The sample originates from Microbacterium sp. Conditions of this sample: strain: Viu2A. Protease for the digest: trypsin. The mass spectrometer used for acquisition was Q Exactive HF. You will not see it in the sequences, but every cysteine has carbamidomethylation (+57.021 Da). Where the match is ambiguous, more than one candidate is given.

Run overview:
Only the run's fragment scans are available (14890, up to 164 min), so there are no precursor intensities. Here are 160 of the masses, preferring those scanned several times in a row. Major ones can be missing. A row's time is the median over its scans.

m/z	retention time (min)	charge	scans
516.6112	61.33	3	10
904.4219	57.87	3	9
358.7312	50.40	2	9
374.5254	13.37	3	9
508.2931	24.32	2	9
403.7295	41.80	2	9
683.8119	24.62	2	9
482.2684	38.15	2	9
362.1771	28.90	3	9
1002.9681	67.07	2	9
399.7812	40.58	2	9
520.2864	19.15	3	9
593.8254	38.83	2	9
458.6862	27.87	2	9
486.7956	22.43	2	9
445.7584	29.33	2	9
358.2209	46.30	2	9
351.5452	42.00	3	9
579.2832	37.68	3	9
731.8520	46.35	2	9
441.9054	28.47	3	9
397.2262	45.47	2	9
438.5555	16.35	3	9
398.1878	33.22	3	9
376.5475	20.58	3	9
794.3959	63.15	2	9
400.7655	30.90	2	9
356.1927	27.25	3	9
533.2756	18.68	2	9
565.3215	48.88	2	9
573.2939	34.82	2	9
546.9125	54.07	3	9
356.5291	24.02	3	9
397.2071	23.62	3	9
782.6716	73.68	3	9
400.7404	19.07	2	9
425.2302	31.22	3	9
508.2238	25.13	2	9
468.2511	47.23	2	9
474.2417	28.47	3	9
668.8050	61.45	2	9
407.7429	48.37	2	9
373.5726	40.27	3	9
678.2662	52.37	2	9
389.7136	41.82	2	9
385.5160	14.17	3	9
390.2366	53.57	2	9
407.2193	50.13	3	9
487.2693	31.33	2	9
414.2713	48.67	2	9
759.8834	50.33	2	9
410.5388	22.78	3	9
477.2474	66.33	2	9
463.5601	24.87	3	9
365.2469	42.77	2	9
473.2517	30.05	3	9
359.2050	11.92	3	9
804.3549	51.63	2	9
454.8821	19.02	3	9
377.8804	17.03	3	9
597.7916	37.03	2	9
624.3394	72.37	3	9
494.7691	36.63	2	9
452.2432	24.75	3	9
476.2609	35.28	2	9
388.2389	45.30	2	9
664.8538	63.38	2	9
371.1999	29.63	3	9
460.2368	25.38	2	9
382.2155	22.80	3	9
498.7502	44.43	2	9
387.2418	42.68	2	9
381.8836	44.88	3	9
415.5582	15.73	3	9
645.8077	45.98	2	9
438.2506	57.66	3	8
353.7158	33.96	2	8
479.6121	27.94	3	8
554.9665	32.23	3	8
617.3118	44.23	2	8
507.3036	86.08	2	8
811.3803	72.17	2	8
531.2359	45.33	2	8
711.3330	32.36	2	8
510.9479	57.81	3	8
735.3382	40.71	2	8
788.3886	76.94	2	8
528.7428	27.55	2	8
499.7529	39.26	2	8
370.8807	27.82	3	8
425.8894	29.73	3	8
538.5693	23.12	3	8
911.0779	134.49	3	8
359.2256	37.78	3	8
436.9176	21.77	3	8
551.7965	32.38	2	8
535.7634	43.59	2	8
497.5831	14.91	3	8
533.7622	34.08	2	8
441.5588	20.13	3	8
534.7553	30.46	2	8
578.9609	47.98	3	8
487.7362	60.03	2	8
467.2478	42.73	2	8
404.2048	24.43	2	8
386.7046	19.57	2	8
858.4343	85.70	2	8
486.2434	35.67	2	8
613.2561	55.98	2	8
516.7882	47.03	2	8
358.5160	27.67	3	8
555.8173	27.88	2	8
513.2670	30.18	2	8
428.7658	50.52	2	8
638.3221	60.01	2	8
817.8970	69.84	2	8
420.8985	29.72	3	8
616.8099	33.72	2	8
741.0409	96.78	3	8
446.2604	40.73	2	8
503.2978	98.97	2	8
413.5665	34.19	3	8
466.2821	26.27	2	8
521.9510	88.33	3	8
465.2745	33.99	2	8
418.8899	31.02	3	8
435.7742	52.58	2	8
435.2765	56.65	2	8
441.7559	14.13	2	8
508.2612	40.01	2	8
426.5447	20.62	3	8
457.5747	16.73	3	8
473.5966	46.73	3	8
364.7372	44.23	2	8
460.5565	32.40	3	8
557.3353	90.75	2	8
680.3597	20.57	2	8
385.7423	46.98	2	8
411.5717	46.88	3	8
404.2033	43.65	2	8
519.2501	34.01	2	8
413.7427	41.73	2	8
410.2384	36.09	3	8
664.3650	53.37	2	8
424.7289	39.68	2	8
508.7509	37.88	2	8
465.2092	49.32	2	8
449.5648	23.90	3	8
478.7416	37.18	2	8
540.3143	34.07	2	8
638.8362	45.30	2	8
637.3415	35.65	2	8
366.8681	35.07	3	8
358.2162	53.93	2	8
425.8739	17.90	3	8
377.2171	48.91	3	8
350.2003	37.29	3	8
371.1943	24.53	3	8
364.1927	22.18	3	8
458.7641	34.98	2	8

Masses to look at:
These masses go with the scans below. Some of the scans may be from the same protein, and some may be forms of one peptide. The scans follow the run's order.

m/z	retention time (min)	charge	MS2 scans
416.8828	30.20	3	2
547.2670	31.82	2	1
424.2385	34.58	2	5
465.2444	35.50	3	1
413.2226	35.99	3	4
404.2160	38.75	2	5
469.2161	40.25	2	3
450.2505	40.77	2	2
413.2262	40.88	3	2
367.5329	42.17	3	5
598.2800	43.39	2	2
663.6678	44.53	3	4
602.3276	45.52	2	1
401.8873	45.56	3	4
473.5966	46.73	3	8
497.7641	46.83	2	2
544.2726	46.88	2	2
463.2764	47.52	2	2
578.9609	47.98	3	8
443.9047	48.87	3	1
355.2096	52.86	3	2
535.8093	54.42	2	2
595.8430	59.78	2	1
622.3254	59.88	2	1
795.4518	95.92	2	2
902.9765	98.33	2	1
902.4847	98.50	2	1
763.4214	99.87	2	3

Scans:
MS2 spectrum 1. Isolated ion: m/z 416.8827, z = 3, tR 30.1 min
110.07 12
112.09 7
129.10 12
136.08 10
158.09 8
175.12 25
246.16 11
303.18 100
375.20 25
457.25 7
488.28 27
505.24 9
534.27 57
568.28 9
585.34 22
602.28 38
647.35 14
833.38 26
Sequence: IYRVDPSDQR
P(correct): 0.99
Peak labels: 303.18 -> y2; 534.27 -> internal YRVD; 602.28 -> y5; 175.12 -> y1; 647.35 -> b5; 136.08 -> imm. Y; 505.24 -> y4; 568.28 -> y9 2+; 158.09 -> y1-NH3; 112.09 -> imm. R-NH3

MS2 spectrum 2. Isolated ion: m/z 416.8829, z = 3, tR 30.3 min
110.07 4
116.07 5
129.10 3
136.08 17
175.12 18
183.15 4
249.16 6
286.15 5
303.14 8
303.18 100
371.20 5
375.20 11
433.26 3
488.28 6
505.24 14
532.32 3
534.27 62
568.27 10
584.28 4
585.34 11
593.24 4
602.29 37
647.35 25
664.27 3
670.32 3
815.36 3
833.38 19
The same precursor as scan 1 and at about the same time. The peaks in common include scan 1's b5, y1, y2, y4, y5 and y9 2+.
Sequence: IYRVDPSDQR
P(correct): 0.99
Peak labels: 303.18 -> y2; 534.27 -> internal YRVD; 602.29 -> y5; 647.35 -> b5; 175.12 -> y1; 136.08 -> imm. Y; 505.24 -> y4; 568.27 -> y9 2+; 249.16 -> a2; 371.20 -> internal RVD; 286.15 -> y2-NH3; 584.28 -> y5-H2O; 433.26 -> b3; 532.32 -> b4
Probably co-isolated: GHEGPDAPLEAR, 3+, precursor 416.87. Ions: 375.20 -> y3; 488.28 -> y4; 585.34 -> y5; 664.27 -> b7

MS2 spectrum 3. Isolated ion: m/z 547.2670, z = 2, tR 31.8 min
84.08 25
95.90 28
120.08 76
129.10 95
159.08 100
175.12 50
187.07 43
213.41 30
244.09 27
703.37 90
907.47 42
Sequence: DAGFGDEVKR
P(correct): 0.90
Peak labels: 159.08 -> a2; 703.37 -> y6; 120.08 -> imm. F; 175.12 -> y1; 187.07 -> b2; 907.47 -> y8; 244.09 -> b3; 84.08 -> imm. K-NH3

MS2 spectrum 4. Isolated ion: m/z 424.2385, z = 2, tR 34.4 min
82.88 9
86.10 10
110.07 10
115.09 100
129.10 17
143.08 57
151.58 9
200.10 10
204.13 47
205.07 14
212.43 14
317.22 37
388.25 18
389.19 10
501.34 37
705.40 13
Sequence: AAGM(+15.99)IALGK
P(correct): 0.99
Peak labels: 115.09 -> a2; 143.08 -> b2; 204.13 -> y2; 317.22 -> y3; 501.34 -> y5; 388.25 -> y4; 129.10 -> y1-H2O; 205.07 -> internal GM(+15.99); 705.40 -> y7; 389.19 -> internal AGM(+15.99)I; 86.10 -> imm. L/I; 200.10 -> b3

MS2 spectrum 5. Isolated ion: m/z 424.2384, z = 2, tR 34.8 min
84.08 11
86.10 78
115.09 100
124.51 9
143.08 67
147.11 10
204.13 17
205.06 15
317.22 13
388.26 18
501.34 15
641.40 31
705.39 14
Same precursor as scan 4 and at about the same time. The peaks in common include scan 4's b2, y2, y3, y4, y5 and y7.
Sequence: AAGM(+15.99)IALGK
P(correct): 0.99
Peak labels: 115.09 -> a2; 86.10 -> imm. L/I; 143.08 -> b2; 641.40 -> y7-CH4SO; 388.26 -> y4; 204.13 -> y2; 501.34 -> y5; 205.06 -> internal GM(+15.99); 705.39 -> y7; 317.22 -> y3; 84.08 -> imm. K-NH3; 147.11 -> y1

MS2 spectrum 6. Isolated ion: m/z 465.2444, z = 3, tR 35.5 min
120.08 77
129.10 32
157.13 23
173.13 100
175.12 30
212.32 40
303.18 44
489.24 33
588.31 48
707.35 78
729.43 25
Sequence: RTASGSFVVADQR
P(correct): 0.90
Peak labels: 707.35 -> b7; 120.08 -> imm. F; 588.31 -> y5; 303.18 -> y2; 489.24 -> y4; 175.12 -> y1

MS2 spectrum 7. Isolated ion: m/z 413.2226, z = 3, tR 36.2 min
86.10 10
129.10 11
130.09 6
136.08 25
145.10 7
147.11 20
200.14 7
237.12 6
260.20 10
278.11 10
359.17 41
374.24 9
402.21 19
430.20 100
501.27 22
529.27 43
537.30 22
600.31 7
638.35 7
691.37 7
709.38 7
Sequence: SRDAVATYNLK
P(correct): 0.99
Peak labels: 430.20 -> b4; 529.27 -> b5; 359.17 -> b3; 136.08 -> imm. Y; 501.27 -> a5; 537.30 -> y4; 147.11 -> y1; 402.21 -> a4; 129.10 -> y1-H2O; 260.20 -> y2; 278.11 -> internal YN; 86.10 -> imm. L/I; 374.24 -> y3; 709.38 -> y6; 691.37 -> y6-H2O; 638.35 -> y5; 600.31 -> b6; 130.09 -> y1-NH3

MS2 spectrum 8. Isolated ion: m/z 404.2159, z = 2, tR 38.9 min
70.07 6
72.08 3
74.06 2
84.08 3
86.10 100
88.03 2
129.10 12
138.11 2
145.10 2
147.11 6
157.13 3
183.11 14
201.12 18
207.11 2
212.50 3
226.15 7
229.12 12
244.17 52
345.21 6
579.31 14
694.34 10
Sequence: LDSFTPK
P(correct): 0.99
Peak labels: 86.10 -> imm. L/I; 244.17 -> y2; 201.12 -> a2; 579.31 -> y5; 229.12 -> b2; 129.10 -> y1-H2O; 694.34 -> y6; 226.15 -> y2-H2O; 147.11 -> y1; 70.07 -> imm. P; 345.21 -> y3; 84.08 -> imm. K-NH3; 74.06 -> imm. T

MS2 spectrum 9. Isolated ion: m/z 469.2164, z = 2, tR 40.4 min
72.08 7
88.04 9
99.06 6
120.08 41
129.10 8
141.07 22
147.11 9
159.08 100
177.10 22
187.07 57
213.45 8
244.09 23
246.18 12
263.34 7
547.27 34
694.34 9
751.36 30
Relative to scan 3, this peptide measures about 156.10 Da lighter. Recurring here: scan 3's b2 and b3. Shifted by that mass: that scan's y6 to 547.27 (y5 here), y8 to 751.36 (y7 here).
Sequence: DAGFGDEVK
P(correct): 0.99
Peak labels: 159.08 -> a2; 187.07 -> b2; 120.08 -> imm. F; 547.27 -> y5; 751.36 -> y7; 244.09 -> b3; 246.18 -> y2; 694.34 -> y6; 147.11 -> y1; 88.04 -> a1; 129.10 -> y1-H2O; 72.08 -> imm. V

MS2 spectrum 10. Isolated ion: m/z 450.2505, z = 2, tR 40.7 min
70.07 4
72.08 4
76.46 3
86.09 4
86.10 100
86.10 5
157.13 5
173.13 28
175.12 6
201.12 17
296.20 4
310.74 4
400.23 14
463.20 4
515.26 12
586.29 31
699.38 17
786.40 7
Sequence: LSLADQPR
P(correct): 0.99
Peak labels: 86.10 -> imm. L/I; 586.29 -> y5; 173.13 -> a2; 699.38 -> y6; 201.12 -> b2; 400.23 -> y3; 515.26 -> y4; 786.40 -> y7; 175.12 -> y1; 70.07 -> imm. P; 296.20 -> b3-H2O

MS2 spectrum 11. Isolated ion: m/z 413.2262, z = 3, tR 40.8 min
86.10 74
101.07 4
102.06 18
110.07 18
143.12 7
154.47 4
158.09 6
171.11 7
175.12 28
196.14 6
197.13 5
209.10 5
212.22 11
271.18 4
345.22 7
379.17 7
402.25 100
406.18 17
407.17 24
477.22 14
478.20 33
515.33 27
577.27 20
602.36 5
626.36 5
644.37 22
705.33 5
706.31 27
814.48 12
Sequence: QSAHAVEIGGIR
P(correct): 0.99
Peak labels: 402.25 -> y4; 86.10 -> imm. L/I; 478.20 -> b5-NH3; 175.12 -> y1; 706.31 -> b7-NH3; 515.33 -> y5; 407.17 -> b4-NH3; 644.37 -> y6; 577.27 -> b6-NH3; 110.07 -> imm. H; 102.06 -> imm. E; 406.18 -> b4-H2O; 477.22 -> b5-H2O; 814.48 -> y8; 171.11 -> internal AV; 345.22 -> y3; 143.12 -> internal AV-CO; 158.09 -> y1-NH3; 209.10 -> internal AH; 705.33 -> b7-H2O; 626.36 -> y6-H2O; 271.18 -> y2-NH3; 101.07 -> a1

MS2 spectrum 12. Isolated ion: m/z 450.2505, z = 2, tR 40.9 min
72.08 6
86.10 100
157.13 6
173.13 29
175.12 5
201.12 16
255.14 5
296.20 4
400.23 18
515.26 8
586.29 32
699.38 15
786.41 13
Same precursor as scan 10 and at about the same time. Shared peaks include that scan's b2, y1, y3, y4, y5, y6 and y7.
Sequence: LSLADQPR
P(correct): 0.99
Peak labels: 86.10 -> imm. L/I; 586.29 -> y5; 173.13 -> a2; 400.23 -> y3; 201.12 -> b2; 699.38 -> y6; 786.41 -> y7; 515.26 -> y4; 255.14 -> y2-NH3; 175.12 -> y1; 296.20 -> b3-H2O

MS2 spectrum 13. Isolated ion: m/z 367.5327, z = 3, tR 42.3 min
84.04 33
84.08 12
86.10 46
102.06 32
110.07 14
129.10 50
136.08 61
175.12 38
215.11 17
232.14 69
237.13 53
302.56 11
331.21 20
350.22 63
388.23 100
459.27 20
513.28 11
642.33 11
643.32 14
Sequence: VHLYEAGVGR
P(correct): 0.99
Peak labels: 388.23 -> y4; 232.14 -> y2; 350.22 -> b3; 136.08 -> imm. Y; 237.13 -> b2; 86.10 -> imm. L/I; 175.12 -> y1; 84.04 -> imm. E-H2O; 102.06 -> imm. E; 459.27 -> y5; 331.21 -> y3; 215.11 -> y2-NH3; 110.07 -> imm. H; 513.28 -> b4

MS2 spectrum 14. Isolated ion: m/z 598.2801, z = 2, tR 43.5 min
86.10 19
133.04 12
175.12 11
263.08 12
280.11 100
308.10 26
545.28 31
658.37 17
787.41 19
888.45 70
Sequence: CFTELQQNR
P(correct): 0.99
Peak labels: 280.11 -> a2; 888.45 -> y7; 545.28 -> y4; 308.10 -> b2; 86.10 -> imm. L/I; 787.41 -> y6; 658.37 -> y5; 133.04 -> a1; 175.12 -> y1

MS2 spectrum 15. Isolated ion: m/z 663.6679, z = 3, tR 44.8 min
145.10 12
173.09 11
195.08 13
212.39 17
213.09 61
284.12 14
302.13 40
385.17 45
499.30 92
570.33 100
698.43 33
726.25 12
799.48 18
Sequence: (+42.01)-STATLSKDDNDTKAPLGGR
P(correct): 0.90
Peak labels: 570.33 -> y6; 499.30 -> y5; 213.09 -> b2-H2O; 385.17 -> b4-H2O; 302.13 -> b3; 698.43 -> y7; 799.48 -> y8; 284.12 -> b3-H2O; 145.10 -> internal TA-CO; 173.09 -> internal TA

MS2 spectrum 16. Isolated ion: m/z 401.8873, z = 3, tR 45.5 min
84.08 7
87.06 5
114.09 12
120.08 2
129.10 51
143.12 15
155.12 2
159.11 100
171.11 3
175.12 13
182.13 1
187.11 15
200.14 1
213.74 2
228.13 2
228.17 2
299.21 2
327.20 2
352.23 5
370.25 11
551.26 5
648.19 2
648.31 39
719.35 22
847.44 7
Sequence: SVAVKAPGFGDR
P(correct): 0.99
Peak labels: 159.11 -> a2; 648.31 -> y6; 719.35 -> y7; 143.12 -> internal VA-CO; 187.11 -> b2; 175.12 -> y1; 370.25 -> internal AVKA; 84.08 -> imm. K-NH3; 847.44 -> y8; 551.26 -> y5; 171.11 -> internal VA; 228.17 -> internal VK; 327.20 -> b7 2+; 299.21 -> internal AVK; 120.08 -> imm. F; 200.14 -> internal KA

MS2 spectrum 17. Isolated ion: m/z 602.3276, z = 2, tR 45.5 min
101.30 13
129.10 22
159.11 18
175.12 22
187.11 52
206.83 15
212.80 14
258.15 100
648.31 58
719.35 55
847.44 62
Same neutral mass as scan 16, in a different charge state and at about the same time. Shared peaks include that scan's b2, y1, y6, y7 and y8.
Sequence: SVAVKAPGFGDR
P(correct): 0.99
Peak labels: 258.15 -> b3; 847.44 -> y8; 648.31 -> y6; 719.35 -> y7; 187.11 -> b2; 175.12 -> y1; 159.11 -> a2

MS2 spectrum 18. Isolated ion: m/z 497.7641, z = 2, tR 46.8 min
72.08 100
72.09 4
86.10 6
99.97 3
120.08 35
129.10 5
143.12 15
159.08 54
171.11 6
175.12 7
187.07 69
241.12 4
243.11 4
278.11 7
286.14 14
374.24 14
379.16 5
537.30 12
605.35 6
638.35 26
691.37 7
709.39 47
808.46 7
Compared with scan 7, this peptide measures about 243.13 Da lighter. Recurring here: scan 7's y3, y4, y5 and y6. Shifted by that mass: that scan's b4 to 187.07 (b2 here), b5 to 286.14 (b3 here).
Sequence: DAVATYNLK
P(correct): 0.99
Peak labels: 72.08 -> imm. V; 187.07 -> b2; 159.08 -> a2; 709.39 -> y6; 638.35 -> y5; 143.12 -> internal AV-CO; 374.24 -> y3; 286.14 -> b3; 537.30 -> y4; 278.11 -> internal YN; 808.46 -> y7; 171.11 -> internal AV; 86.10 -> imm. L/I; 129.10 -> y1-H2O

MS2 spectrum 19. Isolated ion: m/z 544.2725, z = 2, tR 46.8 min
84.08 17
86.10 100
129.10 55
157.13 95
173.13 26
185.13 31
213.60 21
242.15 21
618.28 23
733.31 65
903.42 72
Sequence: ALGLDADEGAR
P(correct): 0.90
Peak labels: 86.10 -> imm. L/I; 157.13 -> a2; 903.42 -> y9; 733.31 -> y7; 185.13 -> b2; 618.28 -> y6; 242.15 -> b3

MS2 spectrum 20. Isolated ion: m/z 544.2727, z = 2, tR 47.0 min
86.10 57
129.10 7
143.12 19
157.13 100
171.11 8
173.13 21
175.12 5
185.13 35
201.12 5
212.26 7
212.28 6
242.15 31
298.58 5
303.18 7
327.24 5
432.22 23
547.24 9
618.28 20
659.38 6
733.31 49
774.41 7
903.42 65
The same precursor as scan 19 and at about the same time. Shared peaks include that scan's b2, b3, y6, y7 and y9.
Sequence: ALGLDADEGAR
P(correct): 0.99
Peak labels: 157.13 -> a2; 903.42 -> y9; 86.10 -> imm. L/I; 733.31 -> y7; 185.13 -> b2; 242.15 -> b3; 432.22 -> y4; 618.28 -> y6; 143.12 -> internal LG-CO; 547.24 -> y5; 171.11 -> internal LG; 303.18 -> y3; 175.12 -> y1

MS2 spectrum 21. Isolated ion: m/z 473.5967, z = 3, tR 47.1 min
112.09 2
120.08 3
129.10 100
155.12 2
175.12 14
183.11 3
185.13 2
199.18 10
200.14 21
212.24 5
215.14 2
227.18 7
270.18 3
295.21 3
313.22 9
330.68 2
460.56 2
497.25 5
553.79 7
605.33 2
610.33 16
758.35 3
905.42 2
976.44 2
Sequence: AKIIAFDEEARR
P(correct): 0.90
Peak labels: 200.14 -> b2; 610.33 -> y10 2+; 175.12 -> y1; 313.22 -> b3; 553.79 -> y9 2+; 497.25 -> y8 2+; 295.21 -> b3-H2O; 183.11 -> b2-NH3; 120.08 -> imm. F; 758.35 -> y6-NH3; 330.68 -> y5 2+; 112.09 -> imm. R-NH3; 976.44 -> y8-NH3; 905.42 -> y7-NH3

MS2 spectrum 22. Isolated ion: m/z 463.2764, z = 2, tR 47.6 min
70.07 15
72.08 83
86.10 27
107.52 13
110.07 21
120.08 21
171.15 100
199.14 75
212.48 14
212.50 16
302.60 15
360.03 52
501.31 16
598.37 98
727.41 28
Sequence: VVEPGGLVR
P(correct): 0.90
Peak labels: 171.15 -> a2; 598.37 -> y6; 72.08 -> imm. V; 199.14 -> b2; 727.41 -> y7; 86.10 -> imm. L/I; 501.31 -> y5; 70.07 -> imm. P

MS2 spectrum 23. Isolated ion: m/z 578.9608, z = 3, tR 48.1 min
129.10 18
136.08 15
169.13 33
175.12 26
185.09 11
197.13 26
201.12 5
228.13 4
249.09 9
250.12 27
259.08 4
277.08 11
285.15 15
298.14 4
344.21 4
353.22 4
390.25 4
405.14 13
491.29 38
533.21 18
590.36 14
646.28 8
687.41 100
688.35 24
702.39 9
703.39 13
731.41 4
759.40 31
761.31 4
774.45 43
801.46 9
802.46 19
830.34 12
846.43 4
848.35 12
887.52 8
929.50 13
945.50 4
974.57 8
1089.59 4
Sequence: M(+15.99)EQQIDSLSPVTSKR
P(correct): 0.99
Peak labels: 687.41 -> y6; 774.45 -> y7; 491.29 -> y4; 169.13 -> internal PV-CO; 197.13 -> internal PV; 175.12 -> y1; 533.21 -> b4; 590.36 -> y5; 405.14 -> b3; 830.34 -> b7-H2O; 848.35 -> b7; 277.08 -> b2; 185.09 -> internal SP; 249.09 -> a2; 974.57 -> y9; 887.52 -> y8; 646.28 -> b5; 201.12 -> internal SL; 761.31 -> b6; 1089.59 -> y10; 390.25 -> y3; 344.21 -> y6 2+; 259.08 -> b2-H2O

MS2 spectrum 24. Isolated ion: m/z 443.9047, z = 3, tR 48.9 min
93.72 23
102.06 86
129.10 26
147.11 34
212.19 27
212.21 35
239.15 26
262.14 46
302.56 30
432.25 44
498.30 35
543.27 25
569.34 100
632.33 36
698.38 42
Sequence: VRLEAEAEGLDK
P(correct): 0.99
Peak labels: 569.34 -> b5; 102.06 -> imm. E; 262.14 -> y2; 432.25 -> y4; 698.38 -> b6; 632.33 -> y6; 498.30 -> b4; 147.11 -> y1; 239.15 -> b2-NH3; 129.10 -> y1-H2O; 543.27 -> y5-H2O

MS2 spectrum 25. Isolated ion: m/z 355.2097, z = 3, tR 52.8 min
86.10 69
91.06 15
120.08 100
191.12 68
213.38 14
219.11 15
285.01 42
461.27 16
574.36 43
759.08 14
Sequence: AFASIIEGKK
P(correct): 0.90
Peak labels: 120.08 -> imm. F; 86.10 -> imm. L/I; 191.12 -> a2; 574.36 -> y5; 461.27 -> y4; 219.11 -> b2

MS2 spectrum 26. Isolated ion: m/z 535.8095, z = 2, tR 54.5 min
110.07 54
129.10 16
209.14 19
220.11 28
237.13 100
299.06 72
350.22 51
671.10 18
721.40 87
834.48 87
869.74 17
Sequence: VHLYVAGVGR
P(correct): 0.60
Lower-ranked matches: none of these (0.40)
Peak labels: 237.13 -> b2; 834.48 -> y8; 721.40 -> y7; 110.07 -> imm. H; 350.22 -> b3; 209.14 -> a2

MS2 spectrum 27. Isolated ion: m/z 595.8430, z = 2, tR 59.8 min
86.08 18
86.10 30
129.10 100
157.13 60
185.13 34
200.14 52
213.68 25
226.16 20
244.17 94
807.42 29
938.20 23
Sequence: ALAKLDSFTPK
P(correct): 0.90
Peak labels: 129.10 -> y1-H2O; 244.17 -> y2; 157.13 -> a2; 200.14 -> internal AK; 185.13 -> b2; 86.10 -> imm. L/I; 807.42 -> y7; 226.16 -> y2-H2O

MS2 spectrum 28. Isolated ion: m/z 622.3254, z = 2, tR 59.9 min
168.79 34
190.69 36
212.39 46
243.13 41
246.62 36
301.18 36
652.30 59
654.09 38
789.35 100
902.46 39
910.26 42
Sequence: EIVLHGFESGR
P(correct): 0.90
Peak labels: 789.35 -> y7; 652.30 -> y6; 243.13 -> b2; 902.46 -> y8

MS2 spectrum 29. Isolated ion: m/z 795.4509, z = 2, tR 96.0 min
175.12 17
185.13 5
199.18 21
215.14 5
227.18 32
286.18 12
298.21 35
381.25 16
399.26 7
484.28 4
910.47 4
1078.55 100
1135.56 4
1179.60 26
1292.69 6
Sequence: LLALTPATYTGIAER
P(correct): 0.90
Peak labels: 1078.55 -> y10; 298.21 -> b3; 227.18 -> b2; 1179.60 -> y11; 199.18 -> a2; 175.12 -> y1; 286.18 -> internal ALT; 399.26 -> internal LALT; 1292.69 -> y12; 185.13 -> internal LA; 215.14 -> internal LT; 910.47 -> y8

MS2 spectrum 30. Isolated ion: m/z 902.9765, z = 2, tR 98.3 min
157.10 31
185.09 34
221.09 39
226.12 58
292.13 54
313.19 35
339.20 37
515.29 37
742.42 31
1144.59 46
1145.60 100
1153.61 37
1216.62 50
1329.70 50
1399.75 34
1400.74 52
Sequence: no confident match

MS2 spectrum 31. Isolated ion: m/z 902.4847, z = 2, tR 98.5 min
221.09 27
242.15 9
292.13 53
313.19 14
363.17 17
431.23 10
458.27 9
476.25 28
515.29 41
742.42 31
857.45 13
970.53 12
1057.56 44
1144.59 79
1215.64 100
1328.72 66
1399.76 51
Sequence: YGAIALASSLDQVGPVSR
P(correct): 0.99
Peak labels: 1215.64 -> y12; 1144.59 -> y11; 1328.72 -> y13; 292.13 -> b3; 1399.76 -> y14; 1057.56 -> y10; 515.29 -> y5; 742.42 -> y7; 476.25 -> b5; 221.09 -> b2; 313.19 -> internal GAIA; 857.45 -> y8; 970.53 -> y9; 242.15 -> internal GAI; 458.27 -> y4

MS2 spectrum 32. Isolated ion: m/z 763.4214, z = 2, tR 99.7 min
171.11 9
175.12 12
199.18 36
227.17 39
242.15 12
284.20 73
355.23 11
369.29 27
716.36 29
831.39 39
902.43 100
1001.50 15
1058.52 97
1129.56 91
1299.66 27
Sequence: LLGLAGVADAAVNADR
P(correct): 0.99
Peak labels: 902.43 -> y9; 1058.52 -> y11; 1129.56 -> y12; 284.20 -> b3; 831.39 -> y8; 227.17 -> b2; 199.18 -> a2; 716.36 -> y7; 1299.66 -> y14; 1001.50 -> y10; 242.15 -> internal GLA; 175.12 -> y1; 355.23 -> internal LGLA; 171.11 -> internal LG

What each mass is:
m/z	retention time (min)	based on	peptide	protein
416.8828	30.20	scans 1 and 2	IYRVDPSDQR	Hydantoinase/oxoprolinase family protein (A0ACD4B727)
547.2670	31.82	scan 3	DAGFGDEVKR	gatA
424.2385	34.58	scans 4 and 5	AAGM(+15.99)IALGK	gatA
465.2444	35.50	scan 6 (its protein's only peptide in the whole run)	RTASGSFVVADQR	DUF3097 domain-containing protein (A0AAD3X494) (rests on one peptide)
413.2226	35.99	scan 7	SRDAVATYNLK	Peptidase M13 (A0AAD3X4Q1)
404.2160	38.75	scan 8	LDSFTPK	Peptidase M13 (A0AAD3X4Q1)
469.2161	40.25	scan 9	DAGFGDEVK	gatA
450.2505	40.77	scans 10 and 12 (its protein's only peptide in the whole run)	LSLADQPR	SDR family oxidoreductase (A0AAD3ZXS6) (rests on one peptide)
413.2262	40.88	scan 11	QSAHAVEIGGIR	Hydantoinase/oxoprolinase family protein (A0ACD4B727)
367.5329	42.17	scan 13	VHLYEAGVGR	Hemagglutinin (A0AAJ5SJY6)
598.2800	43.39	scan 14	CFTELQQNR	Dehydrogenase (A0AAD3X0S0)
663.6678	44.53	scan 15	(+42.01)-STATLSKDDNDTKAPLGGR	Cytochrome bc1 complex cytochrome b subunit (A0AAD3X5L8)
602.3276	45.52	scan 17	SVAVKAPGFGDR	groL
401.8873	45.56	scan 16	SVAVKAPGFGDR	groL
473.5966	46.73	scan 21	AKIIAFDEEARR	groL
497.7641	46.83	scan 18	DAVATYNLK	Peptidase M13 (A0AAD3X4Q1)
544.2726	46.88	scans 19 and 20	ALGLDADEGAR	Dehydrogenase (A0AAD3X0S0)
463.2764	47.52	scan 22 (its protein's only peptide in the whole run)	VVEPGGLVR	PH domain-containing protein (A0A4Y4B8G2) (rests on one peptide)
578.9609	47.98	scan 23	M(+15.99)EQQIDSLSPVTSKR	pnp
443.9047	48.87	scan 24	VRLEAEAEGLDK	leuC
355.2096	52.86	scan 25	AFASIIEGKK	leuC
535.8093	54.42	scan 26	VHLYVAGVGR (uncertain)	Hemagglutinin (A0AAJ5SJY6), if the peptide is right
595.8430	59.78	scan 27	ALAKLDSFTPK	Peptidase M13 (A0AAD3X4Q1)
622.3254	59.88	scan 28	EIVLHGFESGR	Cytochrome bc1 complex cytochrome b subunit (A0AAD3X5L8)
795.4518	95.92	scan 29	LLALTPATYTGIAER	purB
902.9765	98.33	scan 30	unassigned	-
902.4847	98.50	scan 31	YGAIALASSLDQVGPVSR	gatA
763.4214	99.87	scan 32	LLGLAGVADAAVNADR	Peptidase M13 (A0AAD3X4Q1)

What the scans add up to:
- Scans 1, 2 and 11: 2 peptides of Hydantoinase/oxoprolinase family protein (NMQ05_01575, A0ACD4B727, Microbacterium maritypicum). These scans cover residues 293-304 and 453-462 of its 516 residues.
- Scans 3, 4, 5, 9 and 31: 4 peptides of Glutamyl-tRNA(Gln) amidotransferase subunit A (gatA, A0AAD3X4W2, Microbacterium maritypicum). These scans cover residues 113-121, 201-218 and 355-364 of its 505 residues.
- Scans 7, 8, 18, 27 and 32: 5 peptides of Peptidase M13 (F6W70_01225, A0AAD3X4Q1, Microbacterium maritypicum). These scans cover residues 181-196, 214-224 and 381-391 of its 654 residues.
- Scans 14, 19 and 20: 2 peptides of Dehydrogenase (F6W70_12240, A0AAD3X0S0, Microbacterium maritypicum). These scans cover residues 34-42 and 119-129 of its 158 residues.
- Scans 15 and 28: 2 peptides of Cytochrome bc1 complex cytochrome b subunit (F6W70_10200, A0AAD3X5L8, Microbacterium maritypicum). These scans cover residues 2-20 and 453-463 of its 603 residues.
- Scans 16, 17 and 21: 2 peptides of Chaperonin GroEL (groL, A0ACD4B3T3, Microbacterium maritypicum). These scans cover residues 2-13 and 271-282 of its 539 residues.
- Scans 24 and 25: 2 peptides of 3-isopropylmalate dehydratase large subunit (leuC, A0ACD4B1P6, Microbacterium maritypicum). These scans cover residues 369-378 and 394-405 of its 481 residues.